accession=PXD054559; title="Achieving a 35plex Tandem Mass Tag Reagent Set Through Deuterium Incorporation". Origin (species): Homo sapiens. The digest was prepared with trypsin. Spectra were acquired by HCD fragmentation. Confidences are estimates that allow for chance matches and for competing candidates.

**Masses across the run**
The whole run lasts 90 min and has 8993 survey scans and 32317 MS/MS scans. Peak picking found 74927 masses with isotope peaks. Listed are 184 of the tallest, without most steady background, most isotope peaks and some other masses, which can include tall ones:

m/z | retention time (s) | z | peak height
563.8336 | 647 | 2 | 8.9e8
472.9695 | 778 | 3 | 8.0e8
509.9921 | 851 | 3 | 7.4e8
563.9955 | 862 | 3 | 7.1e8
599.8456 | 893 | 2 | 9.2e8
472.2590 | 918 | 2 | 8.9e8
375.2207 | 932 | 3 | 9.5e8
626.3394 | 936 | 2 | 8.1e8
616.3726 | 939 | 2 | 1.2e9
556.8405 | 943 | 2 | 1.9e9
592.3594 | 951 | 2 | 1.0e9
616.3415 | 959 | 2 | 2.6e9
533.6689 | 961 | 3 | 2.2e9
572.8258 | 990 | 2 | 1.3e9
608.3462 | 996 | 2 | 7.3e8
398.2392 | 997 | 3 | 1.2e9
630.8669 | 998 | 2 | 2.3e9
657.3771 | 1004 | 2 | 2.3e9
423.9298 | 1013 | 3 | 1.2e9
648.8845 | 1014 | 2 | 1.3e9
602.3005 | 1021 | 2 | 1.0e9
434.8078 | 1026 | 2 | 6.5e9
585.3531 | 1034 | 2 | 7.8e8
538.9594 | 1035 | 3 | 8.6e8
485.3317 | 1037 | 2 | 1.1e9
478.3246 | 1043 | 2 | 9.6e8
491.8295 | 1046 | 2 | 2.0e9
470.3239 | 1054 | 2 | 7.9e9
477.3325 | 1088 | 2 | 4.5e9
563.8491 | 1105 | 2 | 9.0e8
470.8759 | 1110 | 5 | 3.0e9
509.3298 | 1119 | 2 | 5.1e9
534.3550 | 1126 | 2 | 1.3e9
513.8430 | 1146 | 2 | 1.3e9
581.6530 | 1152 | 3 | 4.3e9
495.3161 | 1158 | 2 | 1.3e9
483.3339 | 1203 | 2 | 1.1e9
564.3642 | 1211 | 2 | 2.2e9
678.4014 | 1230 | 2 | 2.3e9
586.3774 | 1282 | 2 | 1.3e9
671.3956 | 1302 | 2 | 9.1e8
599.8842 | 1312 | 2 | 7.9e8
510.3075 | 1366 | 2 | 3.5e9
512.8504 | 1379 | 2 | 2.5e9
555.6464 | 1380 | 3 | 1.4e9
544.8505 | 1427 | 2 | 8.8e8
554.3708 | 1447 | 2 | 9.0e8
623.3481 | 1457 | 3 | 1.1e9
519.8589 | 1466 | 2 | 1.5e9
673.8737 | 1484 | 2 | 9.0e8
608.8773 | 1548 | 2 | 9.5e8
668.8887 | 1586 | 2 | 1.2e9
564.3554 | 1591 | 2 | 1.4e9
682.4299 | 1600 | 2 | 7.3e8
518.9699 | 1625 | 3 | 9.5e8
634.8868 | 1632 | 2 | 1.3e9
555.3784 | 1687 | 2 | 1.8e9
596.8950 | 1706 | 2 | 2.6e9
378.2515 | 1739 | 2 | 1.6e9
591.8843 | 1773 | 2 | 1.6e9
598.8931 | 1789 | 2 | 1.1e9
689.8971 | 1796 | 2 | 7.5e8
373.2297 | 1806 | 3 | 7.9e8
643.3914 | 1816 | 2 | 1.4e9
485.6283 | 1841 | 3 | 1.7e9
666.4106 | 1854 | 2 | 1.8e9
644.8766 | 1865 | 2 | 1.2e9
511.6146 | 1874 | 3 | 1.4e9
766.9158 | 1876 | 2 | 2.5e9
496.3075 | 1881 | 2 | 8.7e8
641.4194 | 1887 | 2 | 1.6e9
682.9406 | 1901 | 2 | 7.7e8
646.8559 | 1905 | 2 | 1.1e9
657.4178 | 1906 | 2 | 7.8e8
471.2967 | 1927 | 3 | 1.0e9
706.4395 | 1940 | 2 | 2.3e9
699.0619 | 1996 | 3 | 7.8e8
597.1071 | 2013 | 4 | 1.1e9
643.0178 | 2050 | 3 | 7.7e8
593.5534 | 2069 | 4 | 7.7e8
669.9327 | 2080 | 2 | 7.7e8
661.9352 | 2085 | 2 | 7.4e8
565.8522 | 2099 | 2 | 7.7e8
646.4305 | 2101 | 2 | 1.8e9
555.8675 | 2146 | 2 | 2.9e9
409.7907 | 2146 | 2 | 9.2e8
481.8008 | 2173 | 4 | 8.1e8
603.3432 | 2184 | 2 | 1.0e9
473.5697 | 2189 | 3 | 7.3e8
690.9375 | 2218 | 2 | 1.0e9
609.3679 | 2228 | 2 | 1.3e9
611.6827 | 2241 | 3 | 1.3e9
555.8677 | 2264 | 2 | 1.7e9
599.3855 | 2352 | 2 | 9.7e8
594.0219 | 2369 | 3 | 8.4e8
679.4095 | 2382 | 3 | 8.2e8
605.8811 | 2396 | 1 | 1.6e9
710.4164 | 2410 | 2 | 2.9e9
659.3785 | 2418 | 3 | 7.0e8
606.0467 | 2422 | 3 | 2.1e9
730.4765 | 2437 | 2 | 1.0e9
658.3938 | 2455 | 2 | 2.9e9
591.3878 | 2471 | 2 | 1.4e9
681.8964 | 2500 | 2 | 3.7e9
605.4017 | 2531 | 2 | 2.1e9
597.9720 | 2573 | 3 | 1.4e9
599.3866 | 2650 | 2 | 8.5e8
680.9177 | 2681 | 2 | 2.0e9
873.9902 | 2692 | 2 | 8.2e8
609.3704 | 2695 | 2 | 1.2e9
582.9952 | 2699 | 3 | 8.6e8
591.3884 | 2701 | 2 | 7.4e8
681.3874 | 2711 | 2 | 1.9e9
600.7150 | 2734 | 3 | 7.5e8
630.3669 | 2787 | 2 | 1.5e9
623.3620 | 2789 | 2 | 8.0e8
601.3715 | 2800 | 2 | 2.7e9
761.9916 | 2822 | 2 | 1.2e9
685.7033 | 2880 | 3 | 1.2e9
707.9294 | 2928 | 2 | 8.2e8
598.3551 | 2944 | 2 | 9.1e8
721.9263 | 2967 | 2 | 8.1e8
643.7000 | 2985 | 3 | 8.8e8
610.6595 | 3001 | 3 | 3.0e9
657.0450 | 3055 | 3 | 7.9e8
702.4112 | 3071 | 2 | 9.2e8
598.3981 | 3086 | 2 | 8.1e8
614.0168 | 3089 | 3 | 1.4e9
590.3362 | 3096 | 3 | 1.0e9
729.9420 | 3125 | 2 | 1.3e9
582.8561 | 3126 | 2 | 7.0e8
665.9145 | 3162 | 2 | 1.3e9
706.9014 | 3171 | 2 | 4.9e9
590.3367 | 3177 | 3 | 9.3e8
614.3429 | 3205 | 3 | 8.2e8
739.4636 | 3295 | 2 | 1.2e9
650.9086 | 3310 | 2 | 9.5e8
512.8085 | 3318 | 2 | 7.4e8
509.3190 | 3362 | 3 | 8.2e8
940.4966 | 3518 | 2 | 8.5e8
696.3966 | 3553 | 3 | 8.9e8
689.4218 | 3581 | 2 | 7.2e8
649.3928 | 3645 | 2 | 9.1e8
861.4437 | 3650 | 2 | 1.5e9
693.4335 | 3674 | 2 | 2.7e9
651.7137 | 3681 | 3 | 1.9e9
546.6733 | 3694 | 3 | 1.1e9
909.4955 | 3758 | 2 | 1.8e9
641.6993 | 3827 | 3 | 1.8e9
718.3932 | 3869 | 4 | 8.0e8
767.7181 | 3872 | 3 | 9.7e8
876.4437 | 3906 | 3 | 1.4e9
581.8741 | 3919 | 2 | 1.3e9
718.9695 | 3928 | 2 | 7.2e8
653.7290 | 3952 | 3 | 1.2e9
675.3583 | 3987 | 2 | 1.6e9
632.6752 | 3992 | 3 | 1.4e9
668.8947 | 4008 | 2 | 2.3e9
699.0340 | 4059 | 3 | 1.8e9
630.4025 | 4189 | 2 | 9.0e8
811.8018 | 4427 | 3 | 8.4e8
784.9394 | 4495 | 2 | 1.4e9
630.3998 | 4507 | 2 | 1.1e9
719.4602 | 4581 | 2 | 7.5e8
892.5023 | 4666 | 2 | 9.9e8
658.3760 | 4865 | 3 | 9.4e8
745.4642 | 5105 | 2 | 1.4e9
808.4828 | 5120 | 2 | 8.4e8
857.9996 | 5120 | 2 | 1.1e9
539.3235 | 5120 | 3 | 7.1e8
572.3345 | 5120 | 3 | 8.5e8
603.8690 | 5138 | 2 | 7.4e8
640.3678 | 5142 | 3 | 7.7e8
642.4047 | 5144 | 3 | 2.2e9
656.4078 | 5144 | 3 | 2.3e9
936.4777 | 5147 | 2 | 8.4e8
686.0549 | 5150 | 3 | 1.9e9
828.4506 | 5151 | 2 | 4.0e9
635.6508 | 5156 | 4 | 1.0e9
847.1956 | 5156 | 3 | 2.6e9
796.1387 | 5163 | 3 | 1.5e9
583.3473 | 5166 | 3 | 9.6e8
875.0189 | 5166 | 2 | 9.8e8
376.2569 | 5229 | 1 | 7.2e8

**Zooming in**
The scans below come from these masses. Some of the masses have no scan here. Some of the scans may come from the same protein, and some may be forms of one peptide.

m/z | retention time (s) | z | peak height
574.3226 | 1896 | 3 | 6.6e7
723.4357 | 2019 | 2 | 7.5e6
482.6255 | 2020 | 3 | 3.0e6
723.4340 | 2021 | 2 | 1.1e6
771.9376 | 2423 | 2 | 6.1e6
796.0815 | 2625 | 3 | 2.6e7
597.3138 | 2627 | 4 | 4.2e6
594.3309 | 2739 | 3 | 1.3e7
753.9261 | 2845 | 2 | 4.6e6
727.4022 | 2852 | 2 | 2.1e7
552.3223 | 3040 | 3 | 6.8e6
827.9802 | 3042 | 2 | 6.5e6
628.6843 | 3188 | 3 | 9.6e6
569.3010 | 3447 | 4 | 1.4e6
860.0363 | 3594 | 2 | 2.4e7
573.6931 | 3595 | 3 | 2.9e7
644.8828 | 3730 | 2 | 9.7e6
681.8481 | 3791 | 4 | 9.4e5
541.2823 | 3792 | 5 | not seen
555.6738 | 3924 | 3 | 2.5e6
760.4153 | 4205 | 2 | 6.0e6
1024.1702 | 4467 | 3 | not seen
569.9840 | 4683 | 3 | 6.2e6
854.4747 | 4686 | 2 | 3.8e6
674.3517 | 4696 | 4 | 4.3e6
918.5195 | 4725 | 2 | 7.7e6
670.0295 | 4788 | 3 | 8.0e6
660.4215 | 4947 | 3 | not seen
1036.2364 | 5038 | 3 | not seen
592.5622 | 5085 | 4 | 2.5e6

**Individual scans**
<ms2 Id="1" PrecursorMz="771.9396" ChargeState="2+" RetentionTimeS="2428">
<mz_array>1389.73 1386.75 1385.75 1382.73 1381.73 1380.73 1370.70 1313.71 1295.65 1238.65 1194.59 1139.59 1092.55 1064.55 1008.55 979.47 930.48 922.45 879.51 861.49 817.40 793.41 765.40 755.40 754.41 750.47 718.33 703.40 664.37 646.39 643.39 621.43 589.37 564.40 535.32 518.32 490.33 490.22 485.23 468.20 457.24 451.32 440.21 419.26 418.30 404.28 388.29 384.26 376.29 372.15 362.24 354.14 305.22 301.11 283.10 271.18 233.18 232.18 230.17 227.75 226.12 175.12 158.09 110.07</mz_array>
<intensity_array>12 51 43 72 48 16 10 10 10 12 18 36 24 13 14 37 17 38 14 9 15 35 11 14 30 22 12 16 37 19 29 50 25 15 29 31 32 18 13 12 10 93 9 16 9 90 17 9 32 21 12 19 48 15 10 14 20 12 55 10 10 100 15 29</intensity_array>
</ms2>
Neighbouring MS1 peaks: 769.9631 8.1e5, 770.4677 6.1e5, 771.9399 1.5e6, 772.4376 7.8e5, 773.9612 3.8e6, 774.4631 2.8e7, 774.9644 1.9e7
Fragment assignments: y1 +K(+304.21) 451.32, y2 +L 564.40, y3 +G 621.43, y4 +E 750.47, y5 +E 879.51, y6 +E 1008.55, y7 +M 1139.59, b1 +(+304.21)-V 404.28, b2 +M 535.32, b3 +E 664.37, b4 +E 793.41, b5 +E 922.45, b6 +G 979.47, b7 +L 1092.55, y5-H2O 861.49, a1 376.29, whole tag 305.22
Top hit: (+304.21)-VMEEEGLK(+304.21) [very high, 99%]
From: Serine/threonine-protein kinase 38 (STK38, Q15208)

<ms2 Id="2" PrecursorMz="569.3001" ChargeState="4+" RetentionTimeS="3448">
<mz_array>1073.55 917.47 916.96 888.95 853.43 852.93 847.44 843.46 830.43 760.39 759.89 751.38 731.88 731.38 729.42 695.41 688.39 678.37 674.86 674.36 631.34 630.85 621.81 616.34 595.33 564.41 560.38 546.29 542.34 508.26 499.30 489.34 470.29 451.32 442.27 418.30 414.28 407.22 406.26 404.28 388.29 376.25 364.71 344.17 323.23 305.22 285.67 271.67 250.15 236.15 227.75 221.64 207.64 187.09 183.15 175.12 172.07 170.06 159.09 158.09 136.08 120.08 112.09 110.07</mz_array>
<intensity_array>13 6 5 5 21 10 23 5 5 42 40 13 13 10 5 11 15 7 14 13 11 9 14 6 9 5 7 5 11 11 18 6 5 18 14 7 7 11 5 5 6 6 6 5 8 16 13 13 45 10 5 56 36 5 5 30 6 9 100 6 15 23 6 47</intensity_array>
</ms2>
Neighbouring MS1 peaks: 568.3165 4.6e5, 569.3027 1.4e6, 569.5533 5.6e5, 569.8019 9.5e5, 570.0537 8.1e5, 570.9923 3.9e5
Fragment assignments: y1 +R 175.12, y3 +FW 508.26, y6 +PLE 847.44, y9^2+ +VSR 595.33, y10^2+ +A 630.85, y11^2+ +S 674.36, y12^2+ +N 731.38, y13^2+ +G 759.89, y14^2+ +W 852.93, y16^2+ +GA 916.96, b1 +(+304.21)-H 442.27, b1^2+ 221.64, b2 +G 499.30, b2^2+ 250.15, b3^2+ +A 285.67, b5^2+ +WG 407.22, y1-NH3 158.09, y2-NH3 344.17, y6-NH3 830.43, y8-NH3 1073.55, y13-NH3^2+ 751.38, a1 414.28, a3 542.34, GN internal 172.07, Imm-H 110.07, Imm-R-NH3 112.09, Imm-F 120.08, Imm-W 159.09, whole tag 305.22, y10^2+ isotope 631.34, y11^2+ isotope 674.86, y12^2+ isotope 731.88, y13^2+ isotope 760.39, y14^2+ isotope 853.43, y16^2+ isotope 917.47
Top hit: (+304.21)-HGAWGNSAVSRPLEFWR [very high, 99%]
From: Lipopolysaccharide-responsive and beige-like anchor protein (LRBA, P50851)

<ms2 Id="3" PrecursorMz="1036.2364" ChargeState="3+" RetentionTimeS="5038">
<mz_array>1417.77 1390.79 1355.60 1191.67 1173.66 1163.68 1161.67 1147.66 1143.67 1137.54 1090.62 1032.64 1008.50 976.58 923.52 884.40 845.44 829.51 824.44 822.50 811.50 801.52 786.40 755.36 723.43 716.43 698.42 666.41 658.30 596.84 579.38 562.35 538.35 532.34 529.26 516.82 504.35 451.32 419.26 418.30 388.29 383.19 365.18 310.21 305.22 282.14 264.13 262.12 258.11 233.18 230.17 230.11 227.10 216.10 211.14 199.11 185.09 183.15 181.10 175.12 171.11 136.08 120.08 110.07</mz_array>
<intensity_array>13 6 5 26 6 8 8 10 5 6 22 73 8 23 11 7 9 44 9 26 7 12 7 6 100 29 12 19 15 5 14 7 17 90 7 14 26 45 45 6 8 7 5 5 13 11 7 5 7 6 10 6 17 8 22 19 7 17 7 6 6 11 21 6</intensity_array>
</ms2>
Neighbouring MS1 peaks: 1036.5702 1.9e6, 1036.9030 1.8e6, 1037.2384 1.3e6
Fragment assignments: y1 +K(+304.21) 451.32, y2 +Q 579.38, y3 +S 666.41, y4 +G 723.43, y5 +V 822.50, y7 +PL 1032.64, y7^2+ 516.82, y8 +E 1161.67, y10 +TQ 1390.79, b1 +(+304.21)-N 419.26, b2 +I 532.34, b4 +PS 716.43, b5 +I 829.51, b6 +F 976.58, b7 +N 1090.62, b8 +T 1191.67, b10 +PE 1417.77, y2-NH3 562.35, y8-H2O 1143.67, b4-H2O 698.42, b5-H2O 811.50, b8-H2O 1173.66, a2 504.35, a5 801.52, a8 1163.68, TP-CO internal 171.11, TP-H2O internal 181.10, IP-CO internal 183.15, PS internal 185.09, TP internal 199.11, IP internal 211.14, NT internal 216.10, PE internal 227.10, TQ internal 230.11, QE internal 258.11, FN internal 262.12, PLV internal 310.21, PTTTQ internal 529.26, PTTTQE internal 658.30, Imm-F 120.08, whole tag 305.22
Top hit: (+304.21)-NIPSIFNTPEPTTTQEPLVGSQK(+304.21) [very high, 99%]
From: HMG box transcription factor BBX (BBX, Q8WY36)

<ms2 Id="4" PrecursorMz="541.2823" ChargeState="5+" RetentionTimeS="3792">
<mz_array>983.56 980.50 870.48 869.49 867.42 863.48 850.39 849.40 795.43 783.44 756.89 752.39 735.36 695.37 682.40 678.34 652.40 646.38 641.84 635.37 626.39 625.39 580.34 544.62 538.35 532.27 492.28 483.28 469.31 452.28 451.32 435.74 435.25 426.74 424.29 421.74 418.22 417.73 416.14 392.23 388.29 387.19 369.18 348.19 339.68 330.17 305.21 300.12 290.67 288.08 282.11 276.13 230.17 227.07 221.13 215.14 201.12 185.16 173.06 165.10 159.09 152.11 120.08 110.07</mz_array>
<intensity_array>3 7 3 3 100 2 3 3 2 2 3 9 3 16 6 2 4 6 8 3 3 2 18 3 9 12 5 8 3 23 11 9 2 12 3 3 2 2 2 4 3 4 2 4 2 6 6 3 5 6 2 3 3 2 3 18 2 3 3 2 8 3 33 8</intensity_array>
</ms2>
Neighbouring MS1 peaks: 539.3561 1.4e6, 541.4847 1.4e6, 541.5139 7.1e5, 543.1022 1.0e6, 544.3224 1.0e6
Fragment assignments: y1 +K(+304.21) 451.32, y2 +S 538.35, y3 +N 652.40, b3 +(+304.21)-NLN 646.38, b4 +H 783.44, b4^2+ 392.23, b5 +S 870.48, b5^2+ 435.74, b6 +L 983.56, b6^2+ 492.28, b9^2+ +PSD 641.84, y3-NH3 635.37, b5-H2O^2+ 426.74, b6-H2O^2+ 483.28, b11-H2O^2+ 756.89, PSD-H2O internal 282.11, PSD internal 300.12, Imm-H 110.07, Imm-F 120.08, whole tag 305.21
Top hit: (+304.21)-NLNHSLPSDFTFQNMNSK(+304.21) [high, 90%]
From: Serine/threonine-protein kinase 38 (STK38, Q15208)

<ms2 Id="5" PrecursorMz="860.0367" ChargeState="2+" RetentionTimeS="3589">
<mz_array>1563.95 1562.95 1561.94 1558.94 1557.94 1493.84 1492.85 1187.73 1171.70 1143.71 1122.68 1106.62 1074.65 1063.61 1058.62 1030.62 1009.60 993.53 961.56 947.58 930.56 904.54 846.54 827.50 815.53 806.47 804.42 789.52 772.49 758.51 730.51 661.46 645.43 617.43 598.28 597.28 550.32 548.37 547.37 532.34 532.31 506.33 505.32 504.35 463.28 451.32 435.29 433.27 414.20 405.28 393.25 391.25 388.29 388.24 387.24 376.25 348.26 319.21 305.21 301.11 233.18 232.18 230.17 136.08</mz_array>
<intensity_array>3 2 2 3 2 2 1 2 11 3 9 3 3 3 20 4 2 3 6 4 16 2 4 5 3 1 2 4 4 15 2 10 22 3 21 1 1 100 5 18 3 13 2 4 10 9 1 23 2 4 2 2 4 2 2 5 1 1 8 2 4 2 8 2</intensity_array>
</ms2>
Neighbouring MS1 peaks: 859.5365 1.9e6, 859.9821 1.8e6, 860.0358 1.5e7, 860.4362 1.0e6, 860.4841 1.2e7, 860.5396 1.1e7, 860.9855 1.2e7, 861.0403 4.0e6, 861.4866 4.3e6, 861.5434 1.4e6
Fragment assignments: y1 +K(+304.21) 451.32, y2 +P 548.37, y3 +I 661.46, y4 +Q 789.52, y5 +D 904.54, y6 +G 961.56, y7 +L 1074.65, y8 +L 1187.73, b1 +(+304.21)-Q 433.27, b2 +V 532.34, b3 +L 645.43, b4 +L 758.51, b5 +G 815.53, b6 +D 930.56, b7 +Q 1058.62, b8 +I 1171.70, y4-NH3 772.49, a1 405.28, a2 504.35, a3 617.43, a4 730.51, a7 1030.62, a8 1143.71, GDQ internal 301.11, LGDQ internal 414.20, whole tag 305.21
Top hit: (+304.21)-QVLLGDQIPK(+304.21) [very high, 99%]
From: Proteasome subunit beta type-6 (PSMB6, P28072)

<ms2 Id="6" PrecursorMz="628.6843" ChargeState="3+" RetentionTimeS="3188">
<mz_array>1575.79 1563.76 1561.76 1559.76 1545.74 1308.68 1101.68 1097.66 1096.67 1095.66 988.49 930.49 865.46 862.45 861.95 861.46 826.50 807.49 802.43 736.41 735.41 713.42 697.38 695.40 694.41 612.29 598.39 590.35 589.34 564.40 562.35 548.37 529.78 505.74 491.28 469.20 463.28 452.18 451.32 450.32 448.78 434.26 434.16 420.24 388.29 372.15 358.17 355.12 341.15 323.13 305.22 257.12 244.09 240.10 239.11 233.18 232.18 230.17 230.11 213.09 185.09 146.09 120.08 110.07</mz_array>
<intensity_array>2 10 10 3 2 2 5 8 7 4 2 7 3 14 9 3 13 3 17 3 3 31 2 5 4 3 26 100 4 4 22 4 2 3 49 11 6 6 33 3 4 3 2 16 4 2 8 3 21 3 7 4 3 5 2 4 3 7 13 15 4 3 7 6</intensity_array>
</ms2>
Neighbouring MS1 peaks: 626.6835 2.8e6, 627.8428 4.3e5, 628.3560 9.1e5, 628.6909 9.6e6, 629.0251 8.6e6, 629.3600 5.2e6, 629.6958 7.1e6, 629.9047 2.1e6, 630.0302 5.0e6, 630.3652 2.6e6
Fragment assignments: y1 +K(+304.21) 451.32, y2 +F 598.39, y3 +D 713.42, y4 +L 826.50, b1 +(+304.21)-D 420.24, b2 +A 491.28, b3 +V 590.35, b5 +PD 802.43, b6 +Q 930.49, y3-H2O 695.40, a2 463.28, a3 562.35, PD-CO internal 185.09, PD internal 213.09, DQ internal 244.09, QQ internal 257.12, PDQ internal 341.15, DQQ internal 372.15, PDQQ internal 469.20, Imm-F 120.08, whole tag 305.22
Top hit: (+304.21)-DAVPDQQLDFK(+304.21) [very high, 99%]
From: Putative ATP-dependent RNA helicase DHX57 (DHX57, Q6P158)

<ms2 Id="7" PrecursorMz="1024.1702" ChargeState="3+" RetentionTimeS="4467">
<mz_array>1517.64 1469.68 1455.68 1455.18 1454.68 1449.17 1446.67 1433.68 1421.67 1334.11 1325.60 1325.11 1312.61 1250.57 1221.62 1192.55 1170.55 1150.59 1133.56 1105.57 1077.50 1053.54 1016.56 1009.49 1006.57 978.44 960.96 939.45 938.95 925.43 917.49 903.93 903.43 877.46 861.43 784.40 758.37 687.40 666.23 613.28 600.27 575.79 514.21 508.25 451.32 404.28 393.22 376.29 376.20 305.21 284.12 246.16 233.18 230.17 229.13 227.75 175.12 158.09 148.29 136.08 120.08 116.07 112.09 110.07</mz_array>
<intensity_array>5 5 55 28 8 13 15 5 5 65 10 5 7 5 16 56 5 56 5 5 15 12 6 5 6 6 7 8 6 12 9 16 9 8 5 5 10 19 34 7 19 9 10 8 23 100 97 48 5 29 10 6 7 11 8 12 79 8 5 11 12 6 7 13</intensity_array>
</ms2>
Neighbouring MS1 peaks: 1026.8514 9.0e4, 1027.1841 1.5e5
Fragment assignments: no assignments
Top hit: unassigned

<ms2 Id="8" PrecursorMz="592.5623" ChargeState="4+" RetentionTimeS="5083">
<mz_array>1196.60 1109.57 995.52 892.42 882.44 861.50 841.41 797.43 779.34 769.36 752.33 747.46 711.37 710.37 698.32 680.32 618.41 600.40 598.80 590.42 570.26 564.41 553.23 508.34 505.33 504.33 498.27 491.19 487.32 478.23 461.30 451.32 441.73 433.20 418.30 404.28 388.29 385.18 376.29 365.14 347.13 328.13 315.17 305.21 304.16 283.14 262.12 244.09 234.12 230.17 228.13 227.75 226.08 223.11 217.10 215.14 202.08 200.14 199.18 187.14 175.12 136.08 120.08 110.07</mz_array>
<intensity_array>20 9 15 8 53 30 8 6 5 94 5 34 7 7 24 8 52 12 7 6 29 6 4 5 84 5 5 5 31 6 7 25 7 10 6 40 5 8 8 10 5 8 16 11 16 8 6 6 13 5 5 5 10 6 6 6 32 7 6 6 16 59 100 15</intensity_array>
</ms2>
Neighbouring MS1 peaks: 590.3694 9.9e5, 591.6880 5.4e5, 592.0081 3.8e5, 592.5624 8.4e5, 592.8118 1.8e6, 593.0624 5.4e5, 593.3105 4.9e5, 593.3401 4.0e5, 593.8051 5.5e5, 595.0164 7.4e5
Fragment assignments: y1 +R 175.12, y2 +E 304.16, y3 +E 433.20, y4 +H 570.26, y5 +Q 698.32, y6 +A 769.36, y6^2+ 385.18, y7 +I 882.44, y7^2+ 441.73, y8 +L 995.52, y8^2+ 498.27, y9 +N 1109.57, y10 +S 1196.60, y10^2+ 598.80, b1 +(+304.21)-V 404.28, b2 +T 505.33, b3 +L 618.41, b4 +E 747.46, b5 +N 861.50, y4-NH3 553.23, y6-NH3 752.33, b2-H2O 487.32, b3-H2O 600.40, a1 376.29, a3 590.42, TL-CO internal 187.14, NL-CO internal 200.14, SN internal 202.08, TL internal 215.14, EN-H2O internal 226.08, NL internal 228.13, NF-CO internal 234.12, EN internal 244.09, NF internal 262.12, SNL internal 315.17, YSN-H2O internal 347.13, YSN internal 365.14, YSNL internal 478.23, Imm-H 110.07, Imm-F 120.08, Imm-Y 136.08, whole tag 305.21
Top hit: (+304.21)-VTLENFYSNLIAQHEER [very high, 99%]
From: Serine/threonine-protein kinase 38 (STK38, Q15208)

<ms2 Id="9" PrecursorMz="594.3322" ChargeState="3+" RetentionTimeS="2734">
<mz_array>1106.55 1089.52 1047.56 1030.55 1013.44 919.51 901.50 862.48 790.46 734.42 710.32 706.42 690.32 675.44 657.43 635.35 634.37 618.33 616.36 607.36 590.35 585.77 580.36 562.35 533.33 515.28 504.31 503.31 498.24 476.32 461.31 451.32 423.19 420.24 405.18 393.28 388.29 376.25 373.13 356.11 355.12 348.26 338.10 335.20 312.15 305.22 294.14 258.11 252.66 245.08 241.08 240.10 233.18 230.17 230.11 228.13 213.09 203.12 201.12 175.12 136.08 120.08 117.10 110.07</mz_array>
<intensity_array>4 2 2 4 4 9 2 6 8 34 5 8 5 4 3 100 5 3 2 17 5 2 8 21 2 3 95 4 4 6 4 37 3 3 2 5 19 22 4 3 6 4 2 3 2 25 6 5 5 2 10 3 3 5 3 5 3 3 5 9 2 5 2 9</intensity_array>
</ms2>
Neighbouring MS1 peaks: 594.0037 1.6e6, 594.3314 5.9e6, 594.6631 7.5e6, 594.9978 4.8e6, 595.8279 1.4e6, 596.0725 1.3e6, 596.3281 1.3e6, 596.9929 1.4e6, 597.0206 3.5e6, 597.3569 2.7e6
Fragment assignments: y1 +K(+304.21) 451.32, y2 +E(-18.01) 562.35, y3 +L 675.44, y4 +D 790.46, y5 +E 919.51, y6 +Q 1047.56, b1 +(+304.21)-A 376.25, b2 +Q 504.31, b3 +M 635.35, b4 +V 734.42, b5 +Q 862.48, b7 +ED 1106.55, y3-H2O 657.43, y5-H2O 901.50, y6-NH3 1030.55, y6-H2O^2+ 515.28, b3-NH3 618.33, b7-NH3 1089.52, a1 348.26, a2 476.32, a3 607.36, a4 706.42, VQ internal 228.13, QE-CO internal 230.11, QE-H2O internal 240.10, ED internal 245.08, QE internal 258.11, QED-H2O internal 355.12, QED internal 373.13, whole tag 305.22
Top hit: (+304.21)-AQMVQEDLE(-18.01)K(+304.21) [moderate, 80%]
From: Moesin (MSN, P26038), if the peptide is right

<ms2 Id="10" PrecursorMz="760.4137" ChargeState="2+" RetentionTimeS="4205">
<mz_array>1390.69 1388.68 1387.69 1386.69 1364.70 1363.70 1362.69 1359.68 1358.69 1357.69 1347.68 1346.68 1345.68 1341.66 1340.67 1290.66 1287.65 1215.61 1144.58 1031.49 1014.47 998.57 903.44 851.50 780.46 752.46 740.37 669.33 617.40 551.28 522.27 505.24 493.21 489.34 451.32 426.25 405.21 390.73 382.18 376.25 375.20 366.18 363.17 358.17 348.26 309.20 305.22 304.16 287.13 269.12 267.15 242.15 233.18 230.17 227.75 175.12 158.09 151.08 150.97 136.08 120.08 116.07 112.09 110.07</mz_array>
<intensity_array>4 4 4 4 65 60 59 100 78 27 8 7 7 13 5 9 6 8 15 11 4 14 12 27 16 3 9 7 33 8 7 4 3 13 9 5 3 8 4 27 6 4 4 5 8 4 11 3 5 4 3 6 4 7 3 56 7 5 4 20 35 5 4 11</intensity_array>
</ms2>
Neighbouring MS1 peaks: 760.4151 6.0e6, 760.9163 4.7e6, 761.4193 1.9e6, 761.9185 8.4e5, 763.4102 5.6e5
Fragment assignments: y1 +R 175.12, y2 +E 304.16, y3 +A 375.20, y4 +F 522.27, y5 +F 669.33, y6 +A 740.37, y7 +Y 903.44, y8 +Q 1031.49, y9 +L 1144.58, b1 +(+304.21)-A 376.25, b2 +L 489.34, b3 +Q 617.40, b4 +Y 780.46, b5 +A 851.50, b6 +F 998.57, y1-NH3 158.09, y2-NH3 287.13, y3-NH3 358.17, y4-NH3 505.24, y8-NH3 1014.47, a1 348.26, a4 752.46, QYA internal 363.17, AFF internal 366.18, YAF internal 382.18, LQY internal 405.21, Imm-R-NH3 112.09, Imm-F 120.08, Imm-Y 136.08, whole tag 305.22
Top hit: (+304.21)-ALQYAFFAER [very high, 99%]
From: Peroxisomal bifunctional enzyme (EHHADH, Q08426)

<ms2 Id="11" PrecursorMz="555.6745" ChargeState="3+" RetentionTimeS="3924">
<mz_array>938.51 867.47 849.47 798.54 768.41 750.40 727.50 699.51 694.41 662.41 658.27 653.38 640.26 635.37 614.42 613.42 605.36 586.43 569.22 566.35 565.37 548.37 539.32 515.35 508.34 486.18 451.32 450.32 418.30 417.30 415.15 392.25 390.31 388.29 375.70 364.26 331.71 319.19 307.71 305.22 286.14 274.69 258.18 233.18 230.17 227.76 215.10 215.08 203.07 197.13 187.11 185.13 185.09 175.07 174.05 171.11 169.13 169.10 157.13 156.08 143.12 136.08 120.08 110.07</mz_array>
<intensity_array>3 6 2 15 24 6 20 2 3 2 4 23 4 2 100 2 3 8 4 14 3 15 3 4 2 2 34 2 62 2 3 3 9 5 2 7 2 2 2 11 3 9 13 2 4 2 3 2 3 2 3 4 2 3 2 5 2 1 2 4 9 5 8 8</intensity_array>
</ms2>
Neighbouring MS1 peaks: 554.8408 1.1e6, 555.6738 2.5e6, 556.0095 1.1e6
Fragment assignments: y1 +K(+304.21) 451.32, y2 +D 566.35, y3 +S 653.38, y4 +D 768.41, y5 +V 867.47, y6 +A 938.51, b1 +(+304.21)-I 418.30, b2 +P 515.35, b3 +V 614.42, b4 +I 727.50, b5 +A 798.54, y3-H2O 635.37, y4-H2O 750.40, y4-H2O^2+ 375.70, y5-H2O 849.47, a1 390.31, a3 586.43, a4 699.51, AV-CO internal 143.12, IA-CO internal 157.13, PV-CO internal 169.13, AV internal 171.11, DS-CO internal 175.07, IA internal 185.13, VD-CO internal 187.11, PV internal 197.13, DS internal 203.07, VD internal 215.10, AVD internal 286.14, whole tag 305.22
Top hit: (+304.21)-IPVIAVDSDK(+304.21) [very high, 99%]
From: Peroxisomal bifunctional enzyme (EHHADH, Q08426)

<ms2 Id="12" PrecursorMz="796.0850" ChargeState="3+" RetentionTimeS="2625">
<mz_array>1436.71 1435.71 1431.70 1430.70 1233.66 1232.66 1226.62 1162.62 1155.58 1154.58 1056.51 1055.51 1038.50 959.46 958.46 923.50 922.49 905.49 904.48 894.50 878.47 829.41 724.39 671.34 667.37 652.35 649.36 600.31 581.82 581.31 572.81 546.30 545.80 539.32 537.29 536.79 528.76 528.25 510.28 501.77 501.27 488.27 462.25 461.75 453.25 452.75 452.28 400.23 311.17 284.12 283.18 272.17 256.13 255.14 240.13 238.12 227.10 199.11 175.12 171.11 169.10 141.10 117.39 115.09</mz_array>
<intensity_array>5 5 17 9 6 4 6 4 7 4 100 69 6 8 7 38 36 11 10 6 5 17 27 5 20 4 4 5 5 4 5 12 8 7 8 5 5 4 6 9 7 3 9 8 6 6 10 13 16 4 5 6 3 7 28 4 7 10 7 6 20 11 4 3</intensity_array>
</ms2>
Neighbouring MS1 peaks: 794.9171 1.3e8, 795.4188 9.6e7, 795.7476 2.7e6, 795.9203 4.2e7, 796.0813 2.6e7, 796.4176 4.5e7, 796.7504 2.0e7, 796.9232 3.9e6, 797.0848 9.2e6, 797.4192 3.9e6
Fragment assignments: y1 +R 175.12, y2 +P 272.17, y4 +GA 400.23, y6 +AE 600.31, y7 +A 671.34, y9 +GT 829.41, y10 +E 958.46, y11 +P 1055.51, y11^2+ 528.25, y12 +V 1154.58, b1 +(+304.21)-F 452.28, b2 +S 539.32, b3 +Q 667.37, b4 +G 724.39, b6 +PT 922.49, b10 1232.66, y2-NH3 255.14, y21-NH3^2+ 959.46, b3-H2O 649.36, b6-H2O 904.48, a6 894.50, GPT-H2O internal 238.12, PAA internal 240.13, GPT internal 256.13, PEG internal 284.12, PAAA internal 311.17, b6-H2O isotope 905.49, b6 isotope 923.50
Top hit: (+304.21)-FSQGPTPAAAVPEGTAAEGAPR [very high, 99%]
From: tRNA-dihydrouridine(47) synthase [NAD(P)(+)]-like (DUS3L, Q96G46)

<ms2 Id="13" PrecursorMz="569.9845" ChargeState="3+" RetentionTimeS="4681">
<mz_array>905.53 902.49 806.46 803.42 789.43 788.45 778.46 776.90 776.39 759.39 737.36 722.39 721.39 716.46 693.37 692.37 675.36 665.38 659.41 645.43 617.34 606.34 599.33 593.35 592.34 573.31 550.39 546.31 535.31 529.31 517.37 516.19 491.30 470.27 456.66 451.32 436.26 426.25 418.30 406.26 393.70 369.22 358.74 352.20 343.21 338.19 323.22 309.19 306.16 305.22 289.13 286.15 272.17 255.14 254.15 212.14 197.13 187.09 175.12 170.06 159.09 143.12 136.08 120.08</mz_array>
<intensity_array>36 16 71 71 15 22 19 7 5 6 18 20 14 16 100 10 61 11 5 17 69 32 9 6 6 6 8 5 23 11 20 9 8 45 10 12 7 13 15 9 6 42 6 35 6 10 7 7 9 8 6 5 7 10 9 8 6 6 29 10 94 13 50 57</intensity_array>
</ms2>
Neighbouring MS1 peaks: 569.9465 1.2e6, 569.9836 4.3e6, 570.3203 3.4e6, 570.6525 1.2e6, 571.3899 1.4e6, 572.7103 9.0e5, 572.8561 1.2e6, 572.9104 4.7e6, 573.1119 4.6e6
Fragment assignments: y1 +R 175.12, y2 +P 272.17, y3 +P 369.22, y4 +T 470.27, y5 +F 617.34, y6 +W 803.42, y7 +V 902.49, b1 +(+304.21)-T 406.26, b2 +E 535.31, b3 +A 606.34, b4 +S 693.37, b5 +L 806.46, b6 +V 905.53, y2-NH3 255.14, y3-NH3 352.20, y5-H2O 599.33, y6-NH3^2+ 393.70, b4-H2O 675.36, b5-H2O 788.45, a4 665.38, a5 778.46, VW internal 286.15, LVWF internal 546.31, Imm-F 120.08, Imm-W 159.09, whole tag 305.22
Top hit: (+304.21)-TEASLVWFTPPR [very high, 99%]
From: DNA polymerase subunit gamma-2 (POLG2, Q9UHN1)

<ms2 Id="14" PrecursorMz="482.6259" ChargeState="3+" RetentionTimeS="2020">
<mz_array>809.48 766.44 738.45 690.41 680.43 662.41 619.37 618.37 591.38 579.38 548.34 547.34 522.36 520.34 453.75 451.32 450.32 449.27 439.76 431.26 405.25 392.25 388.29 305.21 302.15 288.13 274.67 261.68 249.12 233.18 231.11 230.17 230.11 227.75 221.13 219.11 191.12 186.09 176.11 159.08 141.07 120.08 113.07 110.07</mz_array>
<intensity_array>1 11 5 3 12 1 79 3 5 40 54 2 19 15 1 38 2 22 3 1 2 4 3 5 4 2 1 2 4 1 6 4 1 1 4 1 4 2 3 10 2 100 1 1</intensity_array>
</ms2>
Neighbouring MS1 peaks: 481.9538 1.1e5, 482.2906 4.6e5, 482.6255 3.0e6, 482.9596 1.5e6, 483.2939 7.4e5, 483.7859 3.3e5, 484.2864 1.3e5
Fragment assignments: y1 +K(+304.21) 451.32, y2 +A 522.36, y2^2+ 261.68, y3 +G 579.38, y4 +T 680.43, b1 +(+304.21)-S 392.25, b2 +G 449.27, b3 +V 548.34, b4 +A 619.37, b5 +F 766.44, y4-H2O 662.41, y5-H2O 809.48, y5-H2O^2+ 405.25, b2-H2O 431.26, a3 520.34, a4 591.38, a5 738.45, TG-H2O internal 141.07, TG internal 159.08, AF-CO internal 191.12, AF internal 219.11, FT-CO internal 221.13, TGA internal 230.11, FT-H2O internal 231.11, FT internal 249.12, Imm-F 120.08, whole tag 305.21
Top hit: (+304.21)-SGVAFTGAK(+304.21) [very high, 99%]
From: Thymidylate kinase (DTYMK, P23919)

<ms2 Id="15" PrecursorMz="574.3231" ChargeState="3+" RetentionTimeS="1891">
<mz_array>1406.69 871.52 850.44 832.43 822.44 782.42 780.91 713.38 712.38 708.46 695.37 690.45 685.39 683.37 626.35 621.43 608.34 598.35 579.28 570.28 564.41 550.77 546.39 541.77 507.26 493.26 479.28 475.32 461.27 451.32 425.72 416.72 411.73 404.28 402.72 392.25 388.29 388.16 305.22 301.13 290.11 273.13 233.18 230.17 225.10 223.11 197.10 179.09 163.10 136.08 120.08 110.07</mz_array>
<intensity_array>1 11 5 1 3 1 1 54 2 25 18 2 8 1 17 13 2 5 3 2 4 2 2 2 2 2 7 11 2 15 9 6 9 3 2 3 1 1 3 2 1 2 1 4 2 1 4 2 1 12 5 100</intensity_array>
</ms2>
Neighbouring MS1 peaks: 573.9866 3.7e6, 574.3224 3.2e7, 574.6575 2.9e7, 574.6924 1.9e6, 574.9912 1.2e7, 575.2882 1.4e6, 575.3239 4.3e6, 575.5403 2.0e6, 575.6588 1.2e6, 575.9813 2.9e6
Fragment assignments: y1 +K(+304.21) 451.32, y2 +L 564.41, y3 +G 621.43, y4 +S 708.46, y5 +Y 871.52, b1 +(+304.21)-S 392.25, b2 +S 479.28, b3 +F 626.35, b4 +S 713.38, b5 +H 850.44, b5^2+ 425.72, b6^2+ +Y 507.26, b7^2+ +S 550.77, b8^2+ +G 579.28, y2-H2O 546.39, y4-H2O 690.45, b2-H2O 461.27, b3-H2O 608.34, b4-H2O 695.37, b5-H2O 832.43, b5-H2O^2+ 416.72, b7-H2O^2+ 541.77, b8-H2O^2+ 570.28, a3 598.35, a4 685.39, a5 822.44, SH-CO internal 197.10, SH internal 225.10, HY-CO internal 273.13, HY internal 301.13, SHY internal 388.16, Imm-H 110.07, Imm-F 120.08, Imm-Y 136.08, whole tag 305.22
Top hit: (+304.21)-SSFSHYSGLK(+304.21) [very high, 99%]
From: SERPINE1 mRNA-binding protein 1 (SERBP1, Q8NC51)

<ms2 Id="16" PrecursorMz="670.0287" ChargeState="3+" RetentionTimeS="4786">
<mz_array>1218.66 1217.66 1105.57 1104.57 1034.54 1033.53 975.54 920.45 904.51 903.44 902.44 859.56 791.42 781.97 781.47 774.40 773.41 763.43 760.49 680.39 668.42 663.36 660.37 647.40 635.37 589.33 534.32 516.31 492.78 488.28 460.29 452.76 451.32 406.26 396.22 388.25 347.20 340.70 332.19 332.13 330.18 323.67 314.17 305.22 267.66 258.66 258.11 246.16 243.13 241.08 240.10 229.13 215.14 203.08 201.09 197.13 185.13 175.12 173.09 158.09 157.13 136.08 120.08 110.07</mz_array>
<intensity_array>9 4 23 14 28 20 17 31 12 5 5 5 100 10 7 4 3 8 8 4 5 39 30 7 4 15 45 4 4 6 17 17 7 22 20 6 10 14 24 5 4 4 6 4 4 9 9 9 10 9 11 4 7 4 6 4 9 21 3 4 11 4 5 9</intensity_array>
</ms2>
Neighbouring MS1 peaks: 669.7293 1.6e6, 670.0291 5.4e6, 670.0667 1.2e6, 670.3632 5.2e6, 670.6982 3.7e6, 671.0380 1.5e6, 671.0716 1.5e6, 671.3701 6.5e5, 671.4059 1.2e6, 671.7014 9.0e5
Fragment assignments: y1 +R 175.12, y2 +A 246.16, y3 +T 347.20, y4 +L 460.29, y5 +E 589.33, y6 +A 660.37, y8 +EM 920.45, y9 +L 1033.53, y10 +A 1104.57, b1 +(+304.21)-T 406.26, b2 +Q 534.32, b3 +E 663.36, b4 +Q 791.42, b5 +L 904.51, b6 +A 975.54, b8 +LE 1217.66, y1-NH3 158.09, y2-NH3 229.13, y3-NH3 330.18, y8-H2O 902.44, b2-H2O 516.31, b4-H2O 773.41, b4-NH3 774.40, a3 635.37, a4 763.43, LA-CO internal 157.13, TA internal 173.09, LA internal 185.13, LT-H2O internal 197.13, AE internal 201.09, MA internal 203.08, LT internal 215.14, QE-H2O internal 240.10, LE internal 243.13, QE internal 258.11, ALE internal 314.17, EMA internal 332.13, whole tag 305.22, y8-H2O isotope 903.44
Top hit: (+304.21)-TQEQLALEMAELTAR [very high, 99%]
From: Moesin (MSN, P26038)

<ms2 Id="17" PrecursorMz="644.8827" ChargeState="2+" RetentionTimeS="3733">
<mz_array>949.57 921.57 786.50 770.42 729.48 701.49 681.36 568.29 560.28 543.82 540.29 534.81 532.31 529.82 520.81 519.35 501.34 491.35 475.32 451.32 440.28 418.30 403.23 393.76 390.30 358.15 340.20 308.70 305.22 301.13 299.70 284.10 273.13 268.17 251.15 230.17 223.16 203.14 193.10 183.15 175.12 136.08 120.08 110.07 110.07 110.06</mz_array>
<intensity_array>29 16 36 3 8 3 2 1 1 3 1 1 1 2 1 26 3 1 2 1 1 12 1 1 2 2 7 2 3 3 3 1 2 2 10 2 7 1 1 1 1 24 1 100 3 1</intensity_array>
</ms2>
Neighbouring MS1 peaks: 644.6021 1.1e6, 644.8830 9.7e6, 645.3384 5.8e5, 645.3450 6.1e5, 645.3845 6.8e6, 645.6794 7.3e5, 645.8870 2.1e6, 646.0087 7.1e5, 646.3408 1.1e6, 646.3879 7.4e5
Fragment assignments: y2 +LA 203.14, y3 +H 340.20, y5 +GY 560.28, y7 +PL 770.42, b1 +(+304.21)-L 418.30, b2 +T 519.35, b4 +PL 729.48, b5 +G 786.50, b6 +Y 949.57, b7^2+ +H 543.82, b2-H2O 501.34, b7-H2O^2+ 534.81, a1 390.30, a2 491.35, a4 701.49, a6 921.57, HL-CO internal 223.16, HL internal 251.15, PLG internal 268.17, YH-CO internal 273.13, YH internal 301.13, GYH internal 358.15, PLGYH internal 568.29, Imm-H 110.07, Imm-Y 136.08, whole tag 305.22
Top hit: (+304.21)-LTPLGYHLA [very high, 99%]
From: Putative ATP-dependent RNA helicase DHX57 (DHX57, Q6P158)

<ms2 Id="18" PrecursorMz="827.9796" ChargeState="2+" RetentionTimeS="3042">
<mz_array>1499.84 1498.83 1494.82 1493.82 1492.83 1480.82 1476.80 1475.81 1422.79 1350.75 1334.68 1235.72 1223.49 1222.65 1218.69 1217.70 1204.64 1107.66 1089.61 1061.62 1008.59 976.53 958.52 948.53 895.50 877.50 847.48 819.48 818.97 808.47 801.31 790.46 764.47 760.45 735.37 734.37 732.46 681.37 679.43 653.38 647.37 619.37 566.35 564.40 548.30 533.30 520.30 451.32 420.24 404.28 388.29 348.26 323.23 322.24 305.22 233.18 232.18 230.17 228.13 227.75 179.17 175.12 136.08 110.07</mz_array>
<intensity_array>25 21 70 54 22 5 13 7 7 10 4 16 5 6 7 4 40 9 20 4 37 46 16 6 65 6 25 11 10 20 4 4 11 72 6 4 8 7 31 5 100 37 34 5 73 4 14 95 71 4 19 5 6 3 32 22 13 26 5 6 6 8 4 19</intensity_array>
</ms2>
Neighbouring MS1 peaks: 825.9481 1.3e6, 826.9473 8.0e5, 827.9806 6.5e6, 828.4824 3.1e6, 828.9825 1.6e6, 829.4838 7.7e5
Fragment assignments: y1 +K(+304.21) 451.32, y2 +D 566.35, y3 +L 679.43, y4 +E 808.47, y5 +S 895.50, y6 +I 1008.59, y7 +V 1107.66, y8 +Q 1235.72, b1 +(+304.21)-D 420.24, b2 +Q 548.30, b3 +V 647.37, b4 +I 760.45, b5 +S 847.48, b6 +E 976.53, b7 +L 1089.61, b8 +D 1204.64, y4-H2O 790.46, y5-H2O 877.50, y8-H2O 1217.70, y8-NH3 1218.69, b6-H2O 958.52, a2 520.30, a3 619.37, a4 732.46, a6 948.53, a7 1061.62, p-H2O^2+ 818.97, QV internal 228.13, whole tag 305.22, p-H2O^2+ isotope 819.48
Top hit: (+304.21)-DQVISELDK(+304.21) [very high, 99%]
From: Disks large homolog 5 (DLG5, Q8TDM6)

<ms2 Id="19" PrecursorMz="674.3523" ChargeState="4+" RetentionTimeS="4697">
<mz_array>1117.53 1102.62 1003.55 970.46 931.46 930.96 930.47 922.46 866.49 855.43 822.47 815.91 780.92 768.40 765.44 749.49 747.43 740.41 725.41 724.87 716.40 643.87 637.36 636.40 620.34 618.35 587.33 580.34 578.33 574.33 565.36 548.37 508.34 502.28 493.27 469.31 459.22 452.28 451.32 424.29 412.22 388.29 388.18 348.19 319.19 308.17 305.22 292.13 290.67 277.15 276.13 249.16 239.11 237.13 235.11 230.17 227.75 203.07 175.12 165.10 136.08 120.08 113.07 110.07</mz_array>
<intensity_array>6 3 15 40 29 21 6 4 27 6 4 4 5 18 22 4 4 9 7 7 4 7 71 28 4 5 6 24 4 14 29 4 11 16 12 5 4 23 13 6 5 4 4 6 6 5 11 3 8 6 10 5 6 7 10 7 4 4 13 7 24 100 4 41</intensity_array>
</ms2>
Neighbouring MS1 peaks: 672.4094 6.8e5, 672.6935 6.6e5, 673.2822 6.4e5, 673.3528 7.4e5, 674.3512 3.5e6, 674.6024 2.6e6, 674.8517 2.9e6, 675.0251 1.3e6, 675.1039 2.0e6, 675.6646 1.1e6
Fragment assignments: y1 +K(+304.21) 451.32, y2 +G 508.34, y3 +G 565.36, y4 +A 636.40, y5 +E 765.44, y6 +T 866.49, y7 +H 1003.55, y7^2+ 502.28, y8 +V 1102.62, y9^2+ +A 587.33, y10^2+ +L 643.87, y11^2+ +Y 725.41, b1 +(+304.21)-F 452.28, b2 +Q 580.34, b3 +G 637.36, b4 +M 768.40, b5 +S 855.43, b6 +D 970.46, b7 +F 1117.53, y5-H2O 747.43, y7-H2O^2+ 493.27, y9-H2O^2+ 578.33, y11-H2O^2+ 716.40, y12-NH3^2+ 780.92, b3-NH3 620.34, a1 424.29, a4 740.41, SD internal 203.07, VH internal 237.13, HT internal 239.11, YL-CO internal 249.16, FQ internal 276.13, YL internal 277.15, QY internal 292.13, AVH internal 308.17, YLA internal 348.19, Imm-H 110.07, Imm-F 120.08, Imm-Y 136.08, whole tag 305.22
Top hit: (+304.21)-FQGMSDFQYLAVHTEAGGK(+304.21) [very high, 99%]
From: General transcription factor 3C polypeptide 5 (GTF3C5, Q9Y5Q8)

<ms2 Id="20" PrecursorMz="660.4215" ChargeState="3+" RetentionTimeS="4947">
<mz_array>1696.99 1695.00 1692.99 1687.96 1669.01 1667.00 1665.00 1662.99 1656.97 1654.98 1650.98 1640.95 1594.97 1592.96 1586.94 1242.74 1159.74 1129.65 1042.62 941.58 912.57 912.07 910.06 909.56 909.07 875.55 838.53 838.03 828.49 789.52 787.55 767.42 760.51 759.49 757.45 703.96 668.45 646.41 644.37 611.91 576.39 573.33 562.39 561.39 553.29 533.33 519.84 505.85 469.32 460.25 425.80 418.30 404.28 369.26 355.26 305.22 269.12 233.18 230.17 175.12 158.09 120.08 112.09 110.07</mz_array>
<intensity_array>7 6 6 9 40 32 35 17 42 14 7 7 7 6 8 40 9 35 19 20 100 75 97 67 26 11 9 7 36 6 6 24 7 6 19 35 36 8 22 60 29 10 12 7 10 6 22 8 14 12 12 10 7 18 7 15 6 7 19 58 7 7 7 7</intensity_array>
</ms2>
Fragment assignments: y1 +R 175.12, y4 +GVE 460.25, y5 +L 573.33, y6 +A 644.37, y7 +L 757.45, y8 +A 828.49, y9 +I 941.58, y10 +T 1042.62, y11 +S 1129.65, y12 +L 1242.74, b1^2+ +(+304.21)-K(+304.21) 369.26, b2^2+ +L 425.80, b3^2+ +S 469.32, b4^2+ +T 519.84, b5^2+ +I 576.39, b6^2+ +A 611.91, b7^2+ +L 668.45, b8^2+ +A 703.96, b9^2+ +L 760.51, y1-NH3 158.09, Imm-R-NH3 112.09, whole tag 305.22
Top hit: (+304.21)-K(+304.21)LSTIALALGVER [very high, 99%]
From: Serine/threonine-protein phosphatase 2A 65 kDa regulatory subunit A alpha isoform (PPP2R1A, P30153) (or a close relative)

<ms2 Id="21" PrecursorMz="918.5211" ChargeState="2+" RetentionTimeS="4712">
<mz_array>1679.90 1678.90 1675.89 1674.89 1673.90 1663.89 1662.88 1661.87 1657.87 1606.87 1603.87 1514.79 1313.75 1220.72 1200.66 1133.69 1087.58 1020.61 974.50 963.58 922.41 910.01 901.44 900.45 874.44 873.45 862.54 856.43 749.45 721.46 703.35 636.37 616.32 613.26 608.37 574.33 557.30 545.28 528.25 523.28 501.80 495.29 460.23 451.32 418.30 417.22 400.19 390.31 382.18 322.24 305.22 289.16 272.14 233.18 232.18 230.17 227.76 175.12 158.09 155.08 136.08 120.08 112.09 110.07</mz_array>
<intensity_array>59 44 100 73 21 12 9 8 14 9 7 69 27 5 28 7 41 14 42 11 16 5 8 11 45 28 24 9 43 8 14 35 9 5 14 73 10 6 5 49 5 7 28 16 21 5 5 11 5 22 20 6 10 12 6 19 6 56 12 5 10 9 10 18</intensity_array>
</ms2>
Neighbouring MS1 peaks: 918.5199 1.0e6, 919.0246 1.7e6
Fragment assignments: no assignments
Top hit: no peptide assigned

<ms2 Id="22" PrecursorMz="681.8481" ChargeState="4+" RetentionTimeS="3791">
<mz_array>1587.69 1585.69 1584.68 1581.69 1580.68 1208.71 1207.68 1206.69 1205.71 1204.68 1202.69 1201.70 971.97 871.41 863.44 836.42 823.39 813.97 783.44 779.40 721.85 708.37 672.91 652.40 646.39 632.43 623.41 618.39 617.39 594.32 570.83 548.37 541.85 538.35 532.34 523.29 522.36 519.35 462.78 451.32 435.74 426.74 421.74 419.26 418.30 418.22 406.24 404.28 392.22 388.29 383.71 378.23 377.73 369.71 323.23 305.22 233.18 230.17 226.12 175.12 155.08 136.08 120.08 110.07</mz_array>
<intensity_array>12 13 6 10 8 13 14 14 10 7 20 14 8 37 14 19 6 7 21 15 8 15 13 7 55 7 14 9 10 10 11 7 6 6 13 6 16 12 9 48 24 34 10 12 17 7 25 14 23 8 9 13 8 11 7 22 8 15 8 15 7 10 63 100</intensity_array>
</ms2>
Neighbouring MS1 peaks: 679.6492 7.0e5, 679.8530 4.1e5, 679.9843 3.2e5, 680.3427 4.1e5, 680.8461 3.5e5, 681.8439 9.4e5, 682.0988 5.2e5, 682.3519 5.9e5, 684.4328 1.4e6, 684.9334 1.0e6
Against scan 4, this peptide measures about 21.99 Da heavier. Shared peaks include scan 4's b3, b4^2+, b5^2+, y1, y2 and y3.
Fragment assignments: y1 +K(+304.21) 451.32, y2 +S 538.35, y3 +N 652.40, y12^2+ 871.41, b1 +(+304.21)-N 419.26, b2 +L 532.34, b3 +N 646.39, b4^2+ +H 392.22, b5^2+ +S 435.74, b4-NH3^2+ 383.71, b5-H2O^2+ 426.74, a3 618.39, Imm-H 110.07, Imm-F 120.08, whole tag 305.22
Top hit: (+304.21)-NLNHSLPSDFTFQNMNSK(+304.21), carrying a sodium ion in place of a proton (+21.982 Da) at an undetermined site [high, 90%]
From: Serine/threonine-protein kinase 38 (STK38, Q15208)

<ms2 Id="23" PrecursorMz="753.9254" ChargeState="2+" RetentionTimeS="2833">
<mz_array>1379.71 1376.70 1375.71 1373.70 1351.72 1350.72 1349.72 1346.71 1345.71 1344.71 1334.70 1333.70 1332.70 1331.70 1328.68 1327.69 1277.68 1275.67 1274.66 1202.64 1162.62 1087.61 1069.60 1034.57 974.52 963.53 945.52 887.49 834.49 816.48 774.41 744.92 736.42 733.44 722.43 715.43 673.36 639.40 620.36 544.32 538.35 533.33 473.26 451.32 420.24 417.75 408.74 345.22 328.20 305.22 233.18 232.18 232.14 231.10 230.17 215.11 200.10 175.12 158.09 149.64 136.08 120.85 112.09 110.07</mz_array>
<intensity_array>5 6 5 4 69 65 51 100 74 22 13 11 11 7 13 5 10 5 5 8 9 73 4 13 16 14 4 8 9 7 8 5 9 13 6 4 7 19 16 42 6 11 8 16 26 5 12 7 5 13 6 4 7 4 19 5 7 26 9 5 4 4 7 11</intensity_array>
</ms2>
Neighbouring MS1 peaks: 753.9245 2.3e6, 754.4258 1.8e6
Fragment assignments: y1 +R 175.12, y2 +G 232.14, y3 +I 345.22, y5 +AQ 544.32, y6 +E 673.36, y7 +T 774.41, y8 +L 887.49, y9 +S 974.52, y10 +L 1087.61, b1 +(+304.21)-D 420.24, b2 +L 533.33, b3 +S 620.36, b4 +L 733.44, b5 +T 834.49, b6 +E 963.53, b7 +A 1034.57, b8 +Q 1162.62, y1-NH3 158.09, y2-NH3 215.11, y3-NH3 328.20, y10-H2O 1069.60, b4-H2O 715.43, b5-H2O 816.48, b6-H2O 945.52, p-H2O^2+ 744.92, Imm-R-NH3 112.09, whole tag 305.22
Top hit: (+304.21)-DLSLTEAQIGR [very high, 99%]
From: Zinc finger protein 507 (ZNF507, Q8TCN5)

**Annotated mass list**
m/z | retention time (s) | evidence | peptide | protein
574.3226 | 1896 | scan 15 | (+304.21)-SSFSHYSGLK(+304.21) | SERBP1
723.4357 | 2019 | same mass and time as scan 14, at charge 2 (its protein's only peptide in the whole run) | (+304.21)-SGVAFTGAK(+304.21) | DTYMK (rests on one peptide)
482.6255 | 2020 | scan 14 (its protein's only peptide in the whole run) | (+304.21)-SGVAFTGAK(+304.21) | DTYMK (rests on one peptide)
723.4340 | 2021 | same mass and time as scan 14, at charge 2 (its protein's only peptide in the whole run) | (+304.21)-SGVAFTGAK(+304.21) | DTYMK (rests on one peptide)
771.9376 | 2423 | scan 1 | (+304.21)-VMEEEGLK(+304.21) | STK38
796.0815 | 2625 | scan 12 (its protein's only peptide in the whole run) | (+304.21)-FSQGPTPAAAVPEGTAAEGAPR | DUS3L (rests on one peptide)
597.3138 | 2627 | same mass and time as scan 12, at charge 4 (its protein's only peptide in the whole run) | (+304.21)-FSQGPTPAAAVPEGTAAEGAPR | DUS3L (rests on one peptide)
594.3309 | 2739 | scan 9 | (+304.21)-AQMVQEDLE(-18.01)K(+304.21) (uncertain) | MSN, if the peptide is right
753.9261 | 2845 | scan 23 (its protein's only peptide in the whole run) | (+304.21)-DLSLTEAQIGR | ZNF507 (rests on one peptide)
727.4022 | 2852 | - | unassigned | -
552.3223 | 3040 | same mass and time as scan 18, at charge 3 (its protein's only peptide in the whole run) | (+304.21)-DQVISELDK(+304.21) | DLG5 (rests on one peptide)
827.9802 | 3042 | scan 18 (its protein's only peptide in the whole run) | (+304.21)-DQVISELDK(+304.21) | DLG5 (rests on one peptide)
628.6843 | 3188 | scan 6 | (+304.21)-DAVPDQQLDFK(+304.21) | DHX57
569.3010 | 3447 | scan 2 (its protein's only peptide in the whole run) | (+304.21)-HGAWGNSAVSRPLEFWR | LRBA (rests on one peptide)
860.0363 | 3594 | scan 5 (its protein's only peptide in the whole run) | (+304.21)-QVLLGDQIPK(+304.21) | PSMB6 (rests on one peptide)
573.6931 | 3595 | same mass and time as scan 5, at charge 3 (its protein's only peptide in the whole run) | (+304.21)-QVLLGDQIPK(+304.21) | PSMB6 (rests on one peptide)
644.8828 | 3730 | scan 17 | (+304.21)-LTPLGYHLA | DHX57
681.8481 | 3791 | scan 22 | (+304.21)-NLNHSLPSDFTFQNMNSK(+304.21), carrying a sodium ion in place of a proton (+21.982 Da) at an undetermined site | STK38
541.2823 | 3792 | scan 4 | (+304.21)-NLNHSLPSDFTFQNMNSK(+304.21) | STK38
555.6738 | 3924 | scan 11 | (+304.21)-IPVIAVDSDK(+304.21) | EHHADH
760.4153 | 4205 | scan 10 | (+304.21)-ALQYAFFAER | EHHADH
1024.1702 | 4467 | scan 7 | unassigned | -
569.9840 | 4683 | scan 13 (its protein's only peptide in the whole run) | (+304.21)-TEASLVWFTPPR | POLG2 (rests on one peptide)
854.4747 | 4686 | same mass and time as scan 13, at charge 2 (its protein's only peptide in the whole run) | (+304.21)-TEASLVWFTPPR | POLG2 (rests on one peptide)
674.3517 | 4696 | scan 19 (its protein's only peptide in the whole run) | (+304.21)-FQGMSDFQYLAVHTEAGGK(+304.21) | GTF3C5 (rests on one peptide)
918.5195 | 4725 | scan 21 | unassigned | -
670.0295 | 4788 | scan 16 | (+304.21)-TQEQLALEMAELTAR | MSN
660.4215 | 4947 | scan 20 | (+304.21)-K(+304.21)LSTIALALGVER | PPP2R1A (or a close relative)
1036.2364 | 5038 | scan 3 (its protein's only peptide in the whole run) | (+304.21)-NIPSIFNTPEPTTTQEPLVGSQK(+304.21) | BBX (rests on one peptide)
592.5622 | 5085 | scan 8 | (+304.21)-VTLENFYSNLIAQHEER | STK38

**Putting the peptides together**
- Scans 1, 4, 8 and 22: 3 peptides of Serine/threonine-protein kinase 38 (STK38, Q15208). These scans cover residues 25-41, 51-58 and 248-265 of its 465 residues.
- Scans 6 and 17: 2 peptides of Putative ATP-dependent RNA helicase DHX57 (DHX57, Q6P158). These scans cover residues 791-801 and 1052-1060 of its 1386 residues.
- Scans 10 and 11: 2 peptides of Peroxisomal bifunctional enzyme (EHHADH, Q08426). These scans cover residues 267-276 and 321-330 of its 723 residues.